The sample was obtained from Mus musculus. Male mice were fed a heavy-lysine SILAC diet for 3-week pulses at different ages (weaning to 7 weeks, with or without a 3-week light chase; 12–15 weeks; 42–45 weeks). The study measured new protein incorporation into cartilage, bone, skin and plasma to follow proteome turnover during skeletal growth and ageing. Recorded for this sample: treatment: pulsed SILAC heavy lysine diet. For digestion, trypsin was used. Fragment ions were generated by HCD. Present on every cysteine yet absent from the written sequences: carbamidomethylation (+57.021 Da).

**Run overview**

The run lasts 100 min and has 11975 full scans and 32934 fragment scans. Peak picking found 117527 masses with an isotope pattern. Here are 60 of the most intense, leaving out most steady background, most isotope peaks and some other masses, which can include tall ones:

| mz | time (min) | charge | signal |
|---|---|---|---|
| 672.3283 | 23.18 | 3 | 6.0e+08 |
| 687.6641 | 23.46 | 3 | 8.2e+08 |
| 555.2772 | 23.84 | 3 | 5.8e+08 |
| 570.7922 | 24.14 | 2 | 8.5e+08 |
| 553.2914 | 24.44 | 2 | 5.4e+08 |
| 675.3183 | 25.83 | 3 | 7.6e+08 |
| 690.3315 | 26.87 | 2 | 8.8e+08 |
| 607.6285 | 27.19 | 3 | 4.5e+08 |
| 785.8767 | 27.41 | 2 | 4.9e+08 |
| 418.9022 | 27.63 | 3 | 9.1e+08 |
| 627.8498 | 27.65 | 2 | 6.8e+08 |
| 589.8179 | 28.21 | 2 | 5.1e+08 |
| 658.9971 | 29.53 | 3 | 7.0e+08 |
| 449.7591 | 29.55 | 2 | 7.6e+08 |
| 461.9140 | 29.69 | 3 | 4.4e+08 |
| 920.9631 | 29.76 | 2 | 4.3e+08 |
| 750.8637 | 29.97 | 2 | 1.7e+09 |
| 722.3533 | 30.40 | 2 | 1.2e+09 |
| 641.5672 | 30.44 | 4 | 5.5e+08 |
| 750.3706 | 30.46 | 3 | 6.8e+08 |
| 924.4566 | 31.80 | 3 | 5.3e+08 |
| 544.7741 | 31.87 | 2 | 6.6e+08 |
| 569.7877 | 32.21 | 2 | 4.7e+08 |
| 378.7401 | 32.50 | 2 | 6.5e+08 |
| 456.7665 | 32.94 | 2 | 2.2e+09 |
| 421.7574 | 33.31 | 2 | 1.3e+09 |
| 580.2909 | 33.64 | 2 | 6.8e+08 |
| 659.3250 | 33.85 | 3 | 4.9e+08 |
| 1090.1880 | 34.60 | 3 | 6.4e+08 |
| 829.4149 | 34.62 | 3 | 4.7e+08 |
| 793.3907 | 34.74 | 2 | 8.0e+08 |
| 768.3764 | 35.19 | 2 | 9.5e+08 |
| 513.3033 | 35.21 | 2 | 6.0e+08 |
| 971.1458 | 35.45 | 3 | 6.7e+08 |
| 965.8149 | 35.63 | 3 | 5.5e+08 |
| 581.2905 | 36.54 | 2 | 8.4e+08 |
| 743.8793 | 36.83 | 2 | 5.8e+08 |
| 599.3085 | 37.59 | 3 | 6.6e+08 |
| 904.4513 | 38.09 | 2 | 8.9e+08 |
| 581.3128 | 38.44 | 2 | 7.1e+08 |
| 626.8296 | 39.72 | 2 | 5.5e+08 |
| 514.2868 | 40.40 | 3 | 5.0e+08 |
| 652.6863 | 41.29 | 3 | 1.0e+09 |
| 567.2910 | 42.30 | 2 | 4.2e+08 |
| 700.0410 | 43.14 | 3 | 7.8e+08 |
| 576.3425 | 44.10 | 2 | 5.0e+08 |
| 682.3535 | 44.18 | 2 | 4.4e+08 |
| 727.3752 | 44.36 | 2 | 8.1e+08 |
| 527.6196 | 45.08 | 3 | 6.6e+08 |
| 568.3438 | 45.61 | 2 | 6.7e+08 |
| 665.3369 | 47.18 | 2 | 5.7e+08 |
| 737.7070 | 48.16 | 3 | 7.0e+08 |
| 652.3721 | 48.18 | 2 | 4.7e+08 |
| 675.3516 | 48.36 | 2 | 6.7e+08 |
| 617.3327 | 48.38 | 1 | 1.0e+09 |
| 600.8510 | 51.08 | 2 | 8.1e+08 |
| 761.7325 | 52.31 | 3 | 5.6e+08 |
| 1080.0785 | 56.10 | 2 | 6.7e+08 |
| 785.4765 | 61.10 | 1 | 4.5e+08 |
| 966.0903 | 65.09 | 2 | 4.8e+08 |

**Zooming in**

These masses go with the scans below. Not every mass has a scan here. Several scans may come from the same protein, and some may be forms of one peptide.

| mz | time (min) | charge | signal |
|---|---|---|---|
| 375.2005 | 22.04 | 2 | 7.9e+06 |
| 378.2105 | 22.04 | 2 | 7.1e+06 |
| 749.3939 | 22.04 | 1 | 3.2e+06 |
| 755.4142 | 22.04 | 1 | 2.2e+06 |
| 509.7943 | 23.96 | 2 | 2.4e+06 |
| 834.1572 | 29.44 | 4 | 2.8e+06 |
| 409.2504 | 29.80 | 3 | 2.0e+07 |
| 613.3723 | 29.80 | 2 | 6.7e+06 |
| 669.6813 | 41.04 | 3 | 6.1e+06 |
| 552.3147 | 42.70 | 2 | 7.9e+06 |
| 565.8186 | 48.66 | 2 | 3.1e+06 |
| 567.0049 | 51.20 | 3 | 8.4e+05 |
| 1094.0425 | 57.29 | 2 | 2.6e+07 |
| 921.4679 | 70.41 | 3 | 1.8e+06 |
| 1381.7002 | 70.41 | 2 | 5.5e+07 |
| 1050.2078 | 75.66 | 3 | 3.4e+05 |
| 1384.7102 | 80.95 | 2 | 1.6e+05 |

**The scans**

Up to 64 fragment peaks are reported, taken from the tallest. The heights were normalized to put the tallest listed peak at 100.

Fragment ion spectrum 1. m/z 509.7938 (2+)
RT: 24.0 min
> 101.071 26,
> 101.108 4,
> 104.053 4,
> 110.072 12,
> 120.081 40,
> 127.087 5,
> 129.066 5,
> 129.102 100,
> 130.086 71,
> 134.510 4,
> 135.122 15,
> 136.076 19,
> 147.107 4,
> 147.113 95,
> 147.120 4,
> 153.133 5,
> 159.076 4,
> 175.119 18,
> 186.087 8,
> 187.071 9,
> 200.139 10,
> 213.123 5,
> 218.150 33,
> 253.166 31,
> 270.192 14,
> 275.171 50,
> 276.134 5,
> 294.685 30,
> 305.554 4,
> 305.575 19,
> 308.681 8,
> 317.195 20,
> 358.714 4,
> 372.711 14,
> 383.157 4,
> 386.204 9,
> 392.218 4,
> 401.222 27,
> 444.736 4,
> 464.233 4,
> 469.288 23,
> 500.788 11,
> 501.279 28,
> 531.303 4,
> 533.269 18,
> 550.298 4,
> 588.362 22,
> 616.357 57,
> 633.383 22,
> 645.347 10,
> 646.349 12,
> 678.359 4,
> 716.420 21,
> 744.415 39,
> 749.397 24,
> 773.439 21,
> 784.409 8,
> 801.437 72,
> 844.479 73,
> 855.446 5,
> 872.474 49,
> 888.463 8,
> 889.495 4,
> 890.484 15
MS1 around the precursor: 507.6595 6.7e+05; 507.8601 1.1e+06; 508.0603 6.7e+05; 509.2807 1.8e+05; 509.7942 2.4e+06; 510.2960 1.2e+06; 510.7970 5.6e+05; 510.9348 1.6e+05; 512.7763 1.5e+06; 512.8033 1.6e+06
Matched peaks:
  147.113 y(1) +K
  218.150 y(2) +A
  275.171 y(3) +G
  550.298 y(5) +FQ
  678.359 y(7) +GA
  749.397 y(8) +A
  270.192 b(2) +LR
  469.288 b(5) +AGA
  616.357 b(6) +F
  308.681 b(6)²⁺
  744.415 b(7) +Q
  372.711 b(7)²⁺
  801.437 b(8) +G
  401.222 b(8)²⁺
  872.474 b(9) +A
  129.102 y(1)-H2O
  130.086 y(1)-NH3
  200.139 y(2)-H2O
  386.204 y(4)-NH3
  533.269 y(5)-NH3
  888.463 y(9)-NH3
  444.736 y(9)-NH3²⁺
  253.166 b(2)-NH3
  784.409 b(8)-NH3
  392.218 b(8)-H2O²⁺
  855.446 b(9)-NH3
  588.362 a(6)
  716.420 a(7)
  773.439 a(8)
  844.479 a(9)
  500.788 parent-H2O²⁺
  501.279 parent-NH3²⁺
  129.066 AG internal
  186.087 QG internal
  276.134 FQ internal
  101.071 imm Q
  101.108 imm K
  120.081 imm F
Best candidate: LRAGAFQGAK (prob. 0.99)

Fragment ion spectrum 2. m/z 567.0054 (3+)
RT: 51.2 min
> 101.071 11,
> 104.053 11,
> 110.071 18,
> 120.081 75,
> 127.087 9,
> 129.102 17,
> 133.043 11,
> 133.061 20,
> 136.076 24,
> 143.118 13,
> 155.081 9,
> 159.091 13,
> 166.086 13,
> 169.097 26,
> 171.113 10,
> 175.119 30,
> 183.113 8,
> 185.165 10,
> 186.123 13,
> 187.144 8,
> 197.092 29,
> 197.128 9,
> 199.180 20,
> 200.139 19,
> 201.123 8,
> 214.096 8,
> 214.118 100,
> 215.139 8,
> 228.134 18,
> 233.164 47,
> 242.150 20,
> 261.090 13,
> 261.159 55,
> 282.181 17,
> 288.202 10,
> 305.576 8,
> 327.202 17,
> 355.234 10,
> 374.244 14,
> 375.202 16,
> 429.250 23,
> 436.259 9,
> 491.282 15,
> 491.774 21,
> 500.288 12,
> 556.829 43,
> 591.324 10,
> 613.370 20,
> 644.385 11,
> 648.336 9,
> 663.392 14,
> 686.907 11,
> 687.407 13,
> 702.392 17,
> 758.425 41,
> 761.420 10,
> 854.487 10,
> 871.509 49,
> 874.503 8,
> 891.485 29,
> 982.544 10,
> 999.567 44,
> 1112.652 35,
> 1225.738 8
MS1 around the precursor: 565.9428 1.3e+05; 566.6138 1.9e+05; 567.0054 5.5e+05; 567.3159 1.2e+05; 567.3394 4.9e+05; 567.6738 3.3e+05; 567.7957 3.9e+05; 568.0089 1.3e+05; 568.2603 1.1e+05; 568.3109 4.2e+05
Matched peaks:
  175.119 y(1) +R
  288.202 y(2) +I
  644.385 y(5) +NNK
  758.425 y(6) +N
  871.509 y(7) +L
  436.259 y(7)²⁺
  999.567 y(8) +Q
  500.288 y(8)²⁺
  1112.652 y(9) +L
  556.829 y(9)²⁺
  1225.738 y(10) +I
  613.370 y(10)²⁺
  686.907 y(11)²⁺ +F
  214.118 b(2) +VN
  327.202 b(3) +L
  200.139 y(3)-NH3²⁺
  854.487 y(7)-NH3
  982.544 y(8)-NH3
  491.774 y(8)-NH3²⁺
  197.092 b(2)-NH3
  186.123 a(2)
  228.134 NL internal
  233.164 LF-CO internal
  242.150 LQ internal
  261.159 LF internal
  355.234 ILQ internal
  374.244 LFI internal
  375.202 NLF internal
  101.071 imm Q
  120.081 imm F
  687.407 y(11)²⁺ 13C
Best candidate: VNLFILQLNNNKIR (prob. 0.99)

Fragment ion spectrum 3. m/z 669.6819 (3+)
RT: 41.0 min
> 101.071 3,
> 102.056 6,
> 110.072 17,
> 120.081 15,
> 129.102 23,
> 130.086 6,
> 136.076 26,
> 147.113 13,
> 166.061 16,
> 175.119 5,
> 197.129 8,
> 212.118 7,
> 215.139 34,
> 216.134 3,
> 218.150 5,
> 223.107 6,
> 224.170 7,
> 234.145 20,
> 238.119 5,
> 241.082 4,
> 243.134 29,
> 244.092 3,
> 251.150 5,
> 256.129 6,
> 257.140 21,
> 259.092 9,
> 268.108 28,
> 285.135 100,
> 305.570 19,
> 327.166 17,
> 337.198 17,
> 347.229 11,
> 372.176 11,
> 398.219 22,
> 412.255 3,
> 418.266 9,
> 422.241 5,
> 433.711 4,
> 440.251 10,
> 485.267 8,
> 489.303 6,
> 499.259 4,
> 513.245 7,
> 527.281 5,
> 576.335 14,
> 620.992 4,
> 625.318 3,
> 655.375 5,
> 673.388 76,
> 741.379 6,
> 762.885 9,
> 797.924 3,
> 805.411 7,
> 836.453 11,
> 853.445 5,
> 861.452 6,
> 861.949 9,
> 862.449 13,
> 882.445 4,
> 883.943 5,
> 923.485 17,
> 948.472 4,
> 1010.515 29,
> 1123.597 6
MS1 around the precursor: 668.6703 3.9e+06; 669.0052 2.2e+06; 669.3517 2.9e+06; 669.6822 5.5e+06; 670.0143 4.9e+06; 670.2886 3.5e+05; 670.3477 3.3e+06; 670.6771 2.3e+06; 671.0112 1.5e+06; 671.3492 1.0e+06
Matched peaks:
  147.113 y(1) +K
  234.145 y(2) +S
  347.229 y(3) +L
  418.266 y(4) +A
  489.303 y(5) +A
  576.335 y(6) +S
  673.388 y(7) +P
  337.198 y(7)²⁺
  836.453 y(8) +Y
  923.485 y(9) +S
  1010.515 y(10) +S
  1123.597 y(11) +L
  805.411 y(15)²⁺
  861.949 y(16)²⁺ +L
  285.135 b(2) +FH
  398.219 b(3) +L
  513.245 b(4) +D
  499.259 b(8)²⁺
  129.102 y(1)-H2O
  130.086 y(1)-NH3
  216.134 y(2)-H2O
  655.375 y(7)-H2O
  433.711 b(7)-H2O²⁺
  257.140 a(2)
  238.119 PSA-H2O internal
  244.092 N[+0.9840]Q internal
  251.150 HL internal
  256.129 PSA internal
  327.166 PSAA internal
  440.251 PSAAL internal
  527.281 PSAALS internal
  101.071 imm Q
  110.072 imm H
  120.081 imm F
  136.076 imm Y
  862.449 y(16)²⁺ 13C
Best candidate: FHLDKN[+0.9840]QLSSYPSAALSK (prob. 0.70); else FHLDKNQ[+0.9840]LSSYPSAALSK (prob. 0.15); else FHLDKNQLSSYPSAALSK isolated at M+1 (prob. 0.05)

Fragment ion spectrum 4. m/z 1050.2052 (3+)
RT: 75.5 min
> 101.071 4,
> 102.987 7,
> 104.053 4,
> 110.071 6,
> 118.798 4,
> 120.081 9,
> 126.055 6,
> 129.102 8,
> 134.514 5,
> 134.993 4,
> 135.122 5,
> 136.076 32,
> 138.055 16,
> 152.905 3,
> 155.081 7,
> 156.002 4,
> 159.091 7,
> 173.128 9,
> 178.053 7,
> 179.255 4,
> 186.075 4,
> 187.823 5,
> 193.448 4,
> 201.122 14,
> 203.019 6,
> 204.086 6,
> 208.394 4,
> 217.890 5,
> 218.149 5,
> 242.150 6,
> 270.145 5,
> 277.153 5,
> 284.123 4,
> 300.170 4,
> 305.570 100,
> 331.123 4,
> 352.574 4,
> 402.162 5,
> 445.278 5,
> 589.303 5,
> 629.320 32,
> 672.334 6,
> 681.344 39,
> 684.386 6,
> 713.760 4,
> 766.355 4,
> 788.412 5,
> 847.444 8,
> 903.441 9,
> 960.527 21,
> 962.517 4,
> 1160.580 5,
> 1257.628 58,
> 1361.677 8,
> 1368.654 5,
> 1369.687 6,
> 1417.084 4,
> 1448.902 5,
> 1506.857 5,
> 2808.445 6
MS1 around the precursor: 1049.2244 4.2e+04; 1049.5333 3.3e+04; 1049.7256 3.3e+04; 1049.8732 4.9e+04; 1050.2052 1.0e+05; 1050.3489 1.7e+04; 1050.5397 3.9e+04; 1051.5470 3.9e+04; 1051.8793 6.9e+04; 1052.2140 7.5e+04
Matched peaks:
  218.149 y(2) +AK
  445.278 y(4) +NL
  788.412 y(7) +DVE
  903.441 y(8) +D
  1160.580 y(11) +GSL
  1257.628 y(12) +P
  629.320 y(12)²⁺
  684.386 b(5)
  847.444 b(6) +Y
  960.527 b(7) +L
  1361.677 b(11)
  681.344 b(11)²⁺
  129.102 y(1)-H2O
  1368.654 y(13)-NH3
  672.334 b(11)-H2O²⁺
  201.122 a(2)
  155.081 PG internal
  242.150 LQ internal
  277.153 LY internal
  300.170 WL internal
  331.123 SEN internal
  402.162 SENA internal
  101.071 imm Q
  136.076 imm Y
  159.091 imm W
Best candidate: DLRWLYLSENALSSLQPGSLDDVENLAK isolated at M+2 (prob. 0.85); else something unlisted (prob. 0.15)

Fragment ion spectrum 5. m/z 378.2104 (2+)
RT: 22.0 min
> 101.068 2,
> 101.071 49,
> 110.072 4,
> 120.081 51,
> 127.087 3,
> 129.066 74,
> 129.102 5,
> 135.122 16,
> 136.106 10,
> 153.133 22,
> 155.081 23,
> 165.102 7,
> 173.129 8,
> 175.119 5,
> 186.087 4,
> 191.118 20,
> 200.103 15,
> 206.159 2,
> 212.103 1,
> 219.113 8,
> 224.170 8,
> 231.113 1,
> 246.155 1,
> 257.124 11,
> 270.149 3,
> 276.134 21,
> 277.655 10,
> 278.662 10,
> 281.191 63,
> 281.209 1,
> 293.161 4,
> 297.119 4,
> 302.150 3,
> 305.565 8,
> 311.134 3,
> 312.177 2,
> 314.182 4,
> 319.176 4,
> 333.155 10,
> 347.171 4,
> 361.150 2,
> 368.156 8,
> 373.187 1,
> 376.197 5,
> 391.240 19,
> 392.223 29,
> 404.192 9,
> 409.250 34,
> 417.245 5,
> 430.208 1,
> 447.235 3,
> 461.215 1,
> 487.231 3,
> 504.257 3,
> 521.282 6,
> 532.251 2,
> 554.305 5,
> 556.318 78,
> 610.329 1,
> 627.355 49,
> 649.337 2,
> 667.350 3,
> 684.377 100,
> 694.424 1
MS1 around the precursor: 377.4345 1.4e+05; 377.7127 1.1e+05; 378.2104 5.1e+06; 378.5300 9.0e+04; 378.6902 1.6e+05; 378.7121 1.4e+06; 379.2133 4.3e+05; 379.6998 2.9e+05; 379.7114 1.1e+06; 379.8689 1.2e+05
Matched peaks:
  153.133 y(1) +K[+6.0201]
  224.170 y(2) +A
  281.191 y(3) +G
  409.250 y(4) +Q
  556.318 y(5) +F
  278.662 y(5)²⁺
  627.355 y(6) +A
  314.182 y(6)²⁺
  684.377 y(7) +G
  129.066 b(2) +AG
  200.103 b(3) +A
  347.171 b(4) +F
  532.251 b(6) +QG
  135.122 y(1)-H2O
  136.106 y(1)-NH3
  206.159 y(2)-H2O
  391.240 y(4)-H2O
  392.223 y(4)-NH3
  270.149 y(5)-NH3²⁺
  610.329 y(6)-NH3
  667.350 y(7)-NH3
  101.071 a(2)
  319.176 a(4)
  504.257 a(6)
  186.087 QG internal
  191.118 AF-CO internal
  219.113 AF internal
  257.124 QGA internal
  276.134 FQ internal
  333.155 FQG internal
  404.192 GAFQ internal
  120.081 imm F
Best candidate: AGAFQGAK[+6.0201] (prob. 0.99)

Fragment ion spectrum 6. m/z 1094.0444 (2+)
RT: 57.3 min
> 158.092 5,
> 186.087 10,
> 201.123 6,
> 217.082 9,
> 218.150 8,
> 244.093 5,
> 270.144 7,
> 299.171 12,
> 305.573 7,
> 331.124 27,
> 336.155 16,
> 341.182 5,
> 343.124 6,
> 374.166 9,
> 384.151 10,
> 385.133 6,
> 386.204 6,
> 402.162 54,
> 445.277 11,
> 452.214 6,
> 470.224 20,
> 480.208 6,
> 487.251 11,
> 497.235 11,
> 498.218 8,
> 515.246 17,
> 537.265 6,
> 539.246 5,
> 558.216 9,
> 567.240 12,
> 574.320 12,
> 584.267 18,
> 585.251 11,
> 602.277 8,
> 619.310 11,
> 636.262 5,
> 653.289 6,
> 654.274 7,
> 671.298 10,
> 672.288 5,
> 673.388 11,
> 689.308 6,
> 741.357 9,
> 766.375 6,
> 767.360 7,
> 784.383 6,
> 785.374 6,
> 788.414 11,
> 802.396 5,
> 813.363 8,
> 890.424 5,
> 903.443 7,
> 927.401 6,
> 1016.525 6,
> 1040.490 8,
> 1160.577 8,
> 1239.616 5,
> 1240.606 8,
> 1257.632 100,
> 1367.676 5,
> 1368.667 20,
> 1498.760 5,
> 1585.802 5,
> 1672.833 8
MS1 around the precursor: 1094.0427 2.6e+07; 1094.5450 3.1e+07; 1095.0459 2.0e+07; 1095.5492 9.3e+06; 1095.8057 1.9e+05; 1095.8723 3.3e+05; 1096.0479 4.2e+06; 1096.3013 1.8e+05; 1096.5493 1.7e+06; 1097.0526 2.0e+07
Matched peaks:
  218.150 y(2) +AK
  445.277 y(4) +NL
  574.320 y(5) +E
  673.388 y(6) +V
  788.414 y(7) +D
  903.443 y(8) +D
  1016.525 y(9) +L
  1160.577 y(11) +GS
  1257.632 y(12) +P
  1498.760 y(14) +LQ
  1585.802 y(15) +S
  1672.833 y(16) +S
  217.082 b(2) +SE
  331.124 b(3) +N
  402.162 b(4) +A
  515.246 b(5) +L
  602.277 b(6) +S
  689.308 b(7) +S
  802.396 b(8) +L
  201.123 y(2)-NH3
  1239.616 y(12)-H2O
  1240.606 y(12)-NH3
  1367.676 y(13)-H2O
  1368.667 y(13)-NH3
  384.151 b(4)-H2O
  385.133 b(4)-NH3
  497.235 b(5)-H2O
  498.218 b(5)-NH3
  584.267 b(6)-H2O
  585.251 b(6)-NH3
  671.298 b(7)-H2O
  672.288 b(7)-NH3
  784.383 b(8)-H2O
  785.374 b(8)-NH3
  374.166 a(4)
  487.251 a(5)
  158.092 NA-CO internal
  186.087 NA internal
  244.093 EN internal
  299.171 NAL internal
  386.204 NALS internal
  470.224 PGSLD internal
Best candidate: SENALSSLQPGSLDDVENLAK (prob. 0.99)

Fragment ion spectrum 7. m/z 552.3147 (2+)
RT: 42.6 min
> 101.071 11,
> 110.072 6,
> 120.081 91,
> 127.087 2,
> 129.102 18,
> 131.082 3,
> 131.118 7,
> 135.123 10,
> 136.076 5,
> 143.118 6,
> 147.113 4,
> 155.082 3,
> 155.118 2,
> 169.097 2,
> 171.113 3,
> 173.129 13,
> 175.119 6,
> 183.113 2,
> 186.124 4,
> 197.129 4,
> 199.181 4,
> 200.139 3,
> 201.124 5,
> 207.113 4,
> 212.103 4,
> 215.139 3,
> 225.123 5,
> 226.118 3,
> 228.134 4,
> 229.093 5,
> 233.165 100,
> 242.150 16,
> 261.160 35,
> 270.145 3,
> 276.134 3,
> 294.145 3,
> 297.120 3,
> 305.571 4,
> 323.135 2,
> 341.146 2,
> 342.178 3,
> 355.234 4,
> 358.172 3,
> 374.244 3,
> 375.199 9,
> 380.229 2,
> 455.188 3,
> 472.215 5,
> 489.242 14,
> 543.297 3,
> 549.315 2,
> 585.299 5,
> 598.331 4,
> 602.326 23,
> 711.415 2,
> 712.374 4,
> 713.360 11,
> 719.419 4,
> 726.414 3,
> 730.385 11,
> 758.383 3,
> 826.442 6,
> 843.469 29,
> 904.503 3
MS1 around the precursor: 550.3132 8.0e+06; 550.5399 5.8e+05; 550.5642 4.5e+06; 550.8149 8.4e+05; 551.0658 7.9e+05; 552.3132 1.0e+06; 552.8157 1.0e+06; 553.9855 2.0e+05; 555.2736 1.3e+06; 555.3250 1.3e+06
Matched peaks:
  147.113 y(1) +K
  375.199 y(3) +NN
  489.242 y(4) +N
  602.326 y(5) +L
  730.385 y(6) +Q
  261.160 b(2) +FI
  374.244 b(3) +L
  843.469 b(7)
  129.102 y(1)-H2O
  358.172 y(3)-NH3
  472.215 y(4)-NH3
  585.299 y(5)-NH3
  713.360 y(6)-NH3
  711.415 b(6)-H2O
  826.442 b(7)-NH3
  233.165 a(2)
  200.139 LN-CO internal
  228.134 LN internal
  229.093 NN internal
  242.150 LQ internal
  342.178 LNN internal
  355.234 ILQ internal
  101.071 imm Q
  120.081 imm F
Best candidate: FILQLNNNK (prob. 0.99)

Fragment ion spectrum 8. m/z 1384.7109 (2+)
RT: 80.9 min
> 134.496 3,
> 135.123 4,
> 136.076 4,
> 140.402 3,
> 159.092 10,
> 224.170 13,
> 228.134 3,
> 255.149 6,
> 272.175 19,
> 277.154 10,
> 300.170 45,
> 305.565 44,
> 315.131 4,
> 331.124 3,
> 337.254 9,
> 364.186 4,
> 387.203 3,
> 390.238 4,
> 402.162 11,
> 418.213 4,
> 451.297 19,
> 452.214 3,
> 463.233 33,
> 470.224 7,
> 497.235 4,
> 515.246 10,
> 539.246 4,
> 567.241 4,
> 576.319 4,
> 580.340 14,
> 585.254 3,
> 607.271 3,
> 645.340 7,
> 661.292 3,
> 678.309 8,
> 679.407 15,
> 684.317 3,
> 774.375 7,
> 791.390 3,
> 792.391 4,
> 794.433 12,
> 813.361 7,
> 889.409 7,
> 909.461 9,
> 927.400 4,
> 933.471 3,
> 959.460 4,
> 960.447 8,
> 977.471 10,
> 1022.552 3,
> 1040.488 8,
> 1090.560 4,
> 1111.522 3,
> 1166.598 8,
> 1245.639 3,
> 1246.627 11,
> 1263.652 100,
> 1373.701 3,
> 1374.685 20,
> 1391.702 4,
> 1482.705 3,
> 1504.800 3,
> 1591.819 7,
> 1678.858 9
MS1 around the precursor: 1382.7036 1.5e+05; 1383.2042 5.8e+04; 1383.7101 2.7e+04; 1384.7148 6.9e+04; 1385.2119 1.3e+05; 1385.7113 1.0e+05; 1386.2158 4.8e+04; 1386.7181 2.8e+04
Matched peaks:
  224.170 y(2) +AK[+6.0201]
  337.254 y(3) +L
  451.297 y(4) +N
  580.340 y(5) +E
  679.407 y(6) +V
  794.433 y(7) +D
  909.461 y(8) +D
  1022.552 y(9) +L
  1166.598 y(11) +GS
  1263.652 y(12) +P
  1391.702 y(13) +Q
  1504.800 y(14) +L
  1591.819 y(15) +S
  1678.858 y(16) +S
  300.170 b(2) +WL
  463.233 b(3) +Y
  576.319 b(4) +L
  792.391 b(6) +SE
  977.471 b(8) +NA
  1090.560 b(9) +L
  135.123 y(1)-H2O
  1245.639 y(12)-H2O
  1373.701 y(13)-H2O
  1374.685 y(13)-NH3
  645.340 b(5)-H2O
  774.375 b(6)-H2O
  889.409 b(7)-NH3
  959.460 b(8)-H2O
  960.447 b(8)-NH3
  272.175 a(2)
  228.134 NL internal
  277.154 LY internal
  315.131 ENA internal
  331.124 SEN internal
  364.186 YLS internal
  390.238 LYL internal
  402.162 SENA internal
  470.224 PGSLD internal
  585.254 PGSLDD internal
  136.076 imm Y
  159.092 imm W
Best candidate: WLYLSENALSSLQPGSLDDVENLAK[+6.0201] (prob. 0.99)

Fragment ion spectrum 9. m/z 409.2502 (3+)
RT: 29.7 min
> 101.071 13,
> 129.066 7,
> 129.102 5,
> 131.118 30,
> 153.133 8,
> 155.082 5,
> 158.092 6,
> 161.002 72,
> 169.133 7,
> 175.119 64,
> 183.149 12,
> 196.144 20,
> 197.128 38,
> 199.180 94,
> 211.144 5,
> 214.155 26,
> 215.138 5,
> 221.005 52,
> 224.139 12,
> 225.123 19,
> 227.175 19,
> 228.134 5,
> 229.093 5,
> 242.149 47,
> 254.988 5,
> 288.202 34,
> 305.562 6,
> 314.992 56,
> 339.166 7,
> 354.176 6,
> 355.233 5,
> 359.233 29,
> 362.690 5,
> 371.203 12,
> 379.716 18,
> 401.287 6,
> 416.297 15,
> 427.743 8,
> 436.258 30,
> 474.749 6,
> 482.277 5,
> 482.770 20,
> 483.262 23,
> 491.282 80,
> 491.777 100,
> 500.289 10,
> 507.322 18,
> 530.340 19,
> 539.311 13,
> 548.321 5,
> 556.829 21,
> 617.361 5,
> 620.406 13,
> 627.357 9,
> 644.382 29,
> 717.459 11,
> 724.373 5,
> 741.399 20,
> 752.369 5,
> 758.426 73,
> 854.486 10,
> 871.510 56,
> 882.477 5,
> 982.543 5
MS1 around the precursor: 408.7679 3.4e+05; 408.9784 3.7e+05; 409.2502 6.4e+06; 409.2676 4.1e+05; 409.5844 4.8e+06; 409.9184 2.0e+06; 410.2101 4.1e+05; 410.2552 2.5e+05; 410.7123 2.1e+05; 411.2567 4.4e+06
Against scan 2, the neutral mass is about 473.27 Da lighter. Recurring here: that scan's y(1), y(2), y(5), y(6), y(7), y(7)²⁺, y(8)²⁺ and y(9)²⁺.
Matched peaks:
  175.119 y(1) +R
  288.202 y(2) +I
  416.297 y(3) +K
  530.340 y(4) +N
  644.382 y(5) +N
  758.426 y(6) +N
  379.716 y(6)²⁺
  871.510 y(7) +L
  436.258 y(7)²⁺
  500.289 y(8)²⁺ +Q
  556.829 y(9)²⁺ +L
  227.175 b(2) +IL
  355.233 b(3) +Q
  158.092 y(1)-NH3
  627.357 y(5)-NH3
  741.399 y(6)-NH3
  371.203 y(6)-NH3²⁺
  854.486 y(7)-NH3
  427.743 y(7)-NH3²⁺
  982.543 y(8)-NH3
  491.777 y(8)-NH3²⁺
  548.321 y(9)-NH3²⁺
  199.180 a(2)
  214.155 LQ-CO internal
  228.134 LN internal
  229.093 NN internal
  242.149 LQ internal
  101.071 imm Q
Best candidate: ILQLNNNKIR (prob. 0.99)

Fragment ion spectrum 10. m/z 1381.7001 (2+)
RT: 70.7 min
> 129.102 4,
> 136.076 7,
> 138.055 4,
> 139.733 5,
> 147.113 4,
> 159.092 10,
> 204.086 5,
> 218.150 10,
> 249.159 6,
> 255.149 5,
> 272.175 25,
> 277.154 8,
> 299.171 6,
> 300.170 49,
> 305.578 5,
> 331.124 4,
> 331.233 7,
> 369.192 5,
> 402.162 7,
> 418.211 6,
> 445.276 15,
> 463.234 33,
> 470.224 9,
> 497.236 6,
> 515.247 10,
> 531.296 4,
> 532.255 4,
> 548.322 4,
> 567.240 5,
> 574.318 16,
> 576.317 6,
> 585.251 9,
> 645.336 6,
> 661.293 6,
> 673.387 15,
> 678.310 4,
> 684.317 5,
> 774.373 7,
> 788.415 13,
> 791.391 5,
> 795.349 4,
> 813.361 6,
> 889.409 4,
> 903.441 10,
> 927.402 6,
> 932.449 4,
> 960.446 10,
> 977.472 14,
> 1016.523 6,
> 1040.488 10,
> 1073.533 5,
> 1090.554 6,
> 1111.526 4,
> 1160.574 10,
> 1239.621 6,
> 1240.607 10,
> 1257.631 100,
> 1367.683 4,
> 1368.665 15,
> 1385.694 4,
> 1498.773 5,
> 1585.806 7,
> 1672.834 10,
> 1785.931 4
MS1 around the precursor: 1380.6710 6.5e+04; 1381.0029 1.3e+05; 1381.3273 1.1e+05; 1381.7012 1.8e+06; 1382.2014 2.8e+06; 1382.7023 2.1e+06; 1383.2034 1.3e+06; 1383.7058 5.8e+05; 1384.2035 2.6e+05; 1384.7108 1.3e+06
Against scan 8, this peptide measures about 6.02 Da lighter. Recurring here: that scan's b(2), b(3), b(4), b(8) and b(9). Moved by the same mass: that scan's y(2) to 218.150, y(3) to 331.233, y(4) to 445.276, y(5) to 574.318, y(6) to 673.387.
Matched peaks:
  147.113 y(1) +K
  218.150 y(2) +A
  331.233 y(3) +L
  445.276 y(4) +N
  574.318 y(5) +E
  673.387 y(6) +V
  788.415 y(7) +D
  903.441 y(8) +D
  1016.523 y(9) +L
  1160.574 y(11) +GS
  1257.631 y(12) +P
  1385.694 y(13) +Q
  1498.773 y(14) +L
  1585.806 y(15) +S
  1672.834 y(16) +S
  1785.931 y(17) +L
  300.170 b(2) +WL
  463.234 b(3) +Y
  576.317 b(4) +L
  977.472 b(8)
  1090.554 b(9) +L
  129.102 y(1)-H2O
  1239.621 y(12)-H2O
  1240.607 y(12)-NH3
  1367.683 y(13)-H2O
  1368.665 y(13)-NH3
  645.336 b(5)-H2O
  889.409 b(7)-NH3
  960.446 b(8)-NH3
  1073.533 b(9)-NH3
  272.175 a(2)
  548.322 a(4)
  249.159 LY-CO internal
  277.154 LY internal
  299.171 NAL internal
  331.124 SEN internal
  402.162 SENA internal
  470.224 PGSLD internal
  585.251 PGSLDD internal
  136.076 imm Y
  159.092 imm W
Best candidate: WLYLSENALSSLQPGSLDDVENLAK (prob. 0.99)

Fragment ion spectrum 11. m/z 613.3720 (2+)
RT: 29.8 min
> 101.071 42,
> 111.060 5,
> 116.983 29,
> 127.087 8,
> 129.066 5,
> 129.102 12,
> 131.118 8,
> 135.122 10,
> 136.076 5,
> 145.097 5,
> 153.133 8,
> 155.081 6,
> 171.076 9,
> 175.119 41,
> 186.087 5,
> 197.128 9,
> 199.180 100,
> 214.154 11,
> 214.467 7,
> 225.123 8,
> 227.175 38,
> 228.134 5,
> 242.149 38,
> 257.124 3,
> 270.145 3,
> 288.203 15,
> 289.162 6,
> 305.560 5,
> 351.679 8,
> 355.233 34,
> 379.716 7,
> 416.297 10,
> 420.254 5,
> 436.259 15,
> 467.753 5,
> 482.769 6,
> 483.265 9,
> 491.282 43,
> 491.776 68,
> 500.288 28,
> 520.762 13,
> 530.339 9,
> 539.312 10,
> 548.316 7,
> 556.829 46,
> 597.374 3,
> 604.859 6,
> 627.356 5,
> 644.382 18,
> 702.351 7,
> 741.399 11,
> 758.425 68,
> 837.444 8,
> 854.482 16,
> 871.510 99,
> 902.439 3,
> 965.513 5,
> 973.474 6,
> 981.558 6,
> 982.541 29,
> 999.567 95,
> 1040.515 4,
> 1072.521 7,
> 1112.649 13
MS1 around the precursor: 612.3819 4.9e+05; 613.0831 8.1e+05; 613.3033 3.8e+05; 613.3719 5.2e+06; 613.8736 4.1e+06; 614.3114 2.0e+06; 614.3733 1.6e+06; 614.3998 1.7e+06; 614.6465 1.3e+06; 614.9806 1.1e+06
The same neutral mass as scan 9, in a different charge state and at about the same time. Recurring here: scan 9's y(4), y(5), y(6), y(6)²⁺, y(7), y(7)²⁺, y(8)²⁺ and y(9)²⁺.
Matched peaks:
  175.119 y(1) +R
  288.203 y(2) +I
  416.297 y(3) +K
  530.339 y(4) +N
  644.382 y(5) +N
  758.425 y(6) +N
  379.716 y(6)²⁺
  871.510 y(7) +L
  436.259 y(7)²⁺
  999.567 y(8) +Q
  500.288 y(8)²⁺
  1112.649 y(9) +L
  556.829 y(9)²⁺
  227.175 b(2) +IL
  355.233 b(3) +Q
  627.356 y(5)-NH3
  741.399 y(6)-NH3
  854.482 y(7)-NH3
  982.541 y(8)-NH3
  491.776 y(8)-NH3²⁺
  548.316 y(9)-NH3²⁺
  199.180 a(2)
  604.859 parent-NH3²⁺
  214.154 LQ-CO internal
  228.134 LN internal
  242.149 LQ internal
  101.071 imm Q
Best candidate: ILQLNNNKIR (prob. 0.99)

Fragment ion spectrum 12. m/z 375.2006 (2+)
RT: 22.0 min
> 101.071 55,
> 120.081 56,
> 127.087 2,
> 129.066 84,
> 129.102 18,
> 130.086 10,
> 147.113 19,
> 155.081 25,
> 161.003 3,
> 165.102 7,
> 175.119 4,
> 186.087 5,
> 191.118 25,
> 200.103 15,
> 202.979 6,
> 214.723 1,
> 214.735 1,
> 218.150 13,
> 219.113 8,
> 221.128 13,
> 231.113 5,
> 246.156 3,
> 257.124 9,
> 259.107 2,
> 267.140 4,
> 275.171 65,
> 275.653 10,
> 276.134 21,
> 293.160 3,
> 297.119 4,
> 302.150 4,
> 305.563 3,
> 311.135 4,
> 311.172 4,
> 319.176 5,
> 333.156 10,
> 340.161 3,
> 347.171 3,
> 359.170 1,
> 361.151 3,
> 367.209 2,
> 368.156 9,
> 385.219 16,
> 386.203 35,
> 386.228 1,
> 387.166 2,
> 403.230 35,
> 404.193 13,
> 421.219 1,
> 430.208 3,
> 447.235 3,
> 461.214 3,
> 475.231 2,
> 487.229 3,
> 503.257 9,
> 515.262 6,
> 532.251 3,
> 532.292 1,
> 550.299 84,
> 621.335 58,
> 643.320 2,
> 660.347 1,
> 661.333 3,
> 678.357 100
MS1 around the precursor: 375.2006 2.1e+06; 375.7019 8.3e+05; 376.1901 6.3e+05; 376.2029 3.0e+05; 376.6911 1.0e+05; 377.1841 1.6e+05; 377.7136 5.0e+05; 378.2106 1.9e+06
Compared with scan 5, the neutral mass is about 6.02 Da lighter. Recurring here: scan 5's b(2), b(3), b(4) and b(6). Moved by the same mass: scan 5's y(1) to 147.113, y(2) to 218.150, y(3) to 275.171, y(4) to 403.230, y(5) to 550.299.
Matched peaks:
  147.113 y(1) +K
  218.150 y(2) +A
  275.171 y(3) +G
  403.230 y(4) +Q
  550.299 y(5) +F
  275.653 y(5)²⁺
  621.335 y(6) +A
  311.172 y(6)²⁺
  678.357 y(7) +G
  129.066 b(2) +AG
  200.103 b(3) +A
  347.171 b(4) +F
  475.231 b(5) +Q
  532.251 b(6) +G
  129.102 y(1)-H2O
  130.086 y(1)-NH3
  385.219 y(4)-H2O
  386.203 y(4)-NH3
  267.140 y(5)-NH3²⁺
  661.333 y(7)-NH3
  101.071 a(2)
  319.176 a(4)
  447.235 a(5)
  186.087 QG internal
  191.118 AF-CO internal
  219.113 AF internal
  257.124 QGA internal
  276.134 FQ internal
  333.156 FQG internal
  404.193 GAFQ internal
  120.081 imm F
Best candidate: AGAFQGAK (prob. 0.99)

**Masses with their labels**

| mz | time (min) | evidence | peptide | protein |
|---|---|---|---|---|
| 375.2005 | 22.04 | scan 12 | AGAFQGAK | Chad |
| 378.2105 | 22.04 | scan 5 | AGAFQGAK[+6.0201] | Chad |
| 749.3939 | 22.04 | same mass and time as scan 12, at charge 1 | AGAFQGAK | Chad |
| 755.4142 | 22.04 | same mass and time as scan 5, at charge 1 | AGAFQGAK[+6.0201] | Chad |
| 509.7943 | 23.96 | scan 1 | LRAGAFQGAK | Chad |
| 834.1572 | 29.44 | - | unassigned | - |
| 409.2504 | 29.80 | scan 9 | ILQLNNNKIR | Chad |
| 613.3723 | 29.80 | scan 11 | ILQLNNNKIR | Chad |
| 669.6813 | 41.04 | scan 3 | FHLDKN[+0.9840]QLSSYPSAALSK (modification uncertain) | Chad |
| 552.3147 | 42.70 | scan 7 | FILQLNNNK | Chad |
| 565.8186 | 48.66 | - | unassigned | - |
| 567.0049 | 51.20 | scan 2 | VNLFILQLNNNKIR | Chad |
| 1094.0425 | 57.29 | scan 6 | SENALSSLQPGSLDDVENLAK | Chad |
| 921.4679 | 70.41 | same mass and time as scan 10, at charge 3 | WLYLSENALSSLQPGSLDDVENLAK | Chad |
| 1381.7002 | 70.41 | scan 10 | WLYLSENALSSLQPGSLDDVENLAK | Chad |
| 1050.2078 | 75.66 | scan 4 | DLRWLYLSENALSSLQPGSLDDVENLAK isolated at M+2 | Chad |
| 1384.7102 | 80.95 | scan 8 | WLYLSENALSSLQPGSLDDVENLAK[+6.0201] | Chad |

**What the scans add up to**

- Scans 1, 2, 3, 4, 5, 6, 7, 8, 9, 10, 11 and 12: 9 peptides of Chondroadherin (Chad, O55226). These scans cover residues 146-159 and 161-216 of its 358 residues.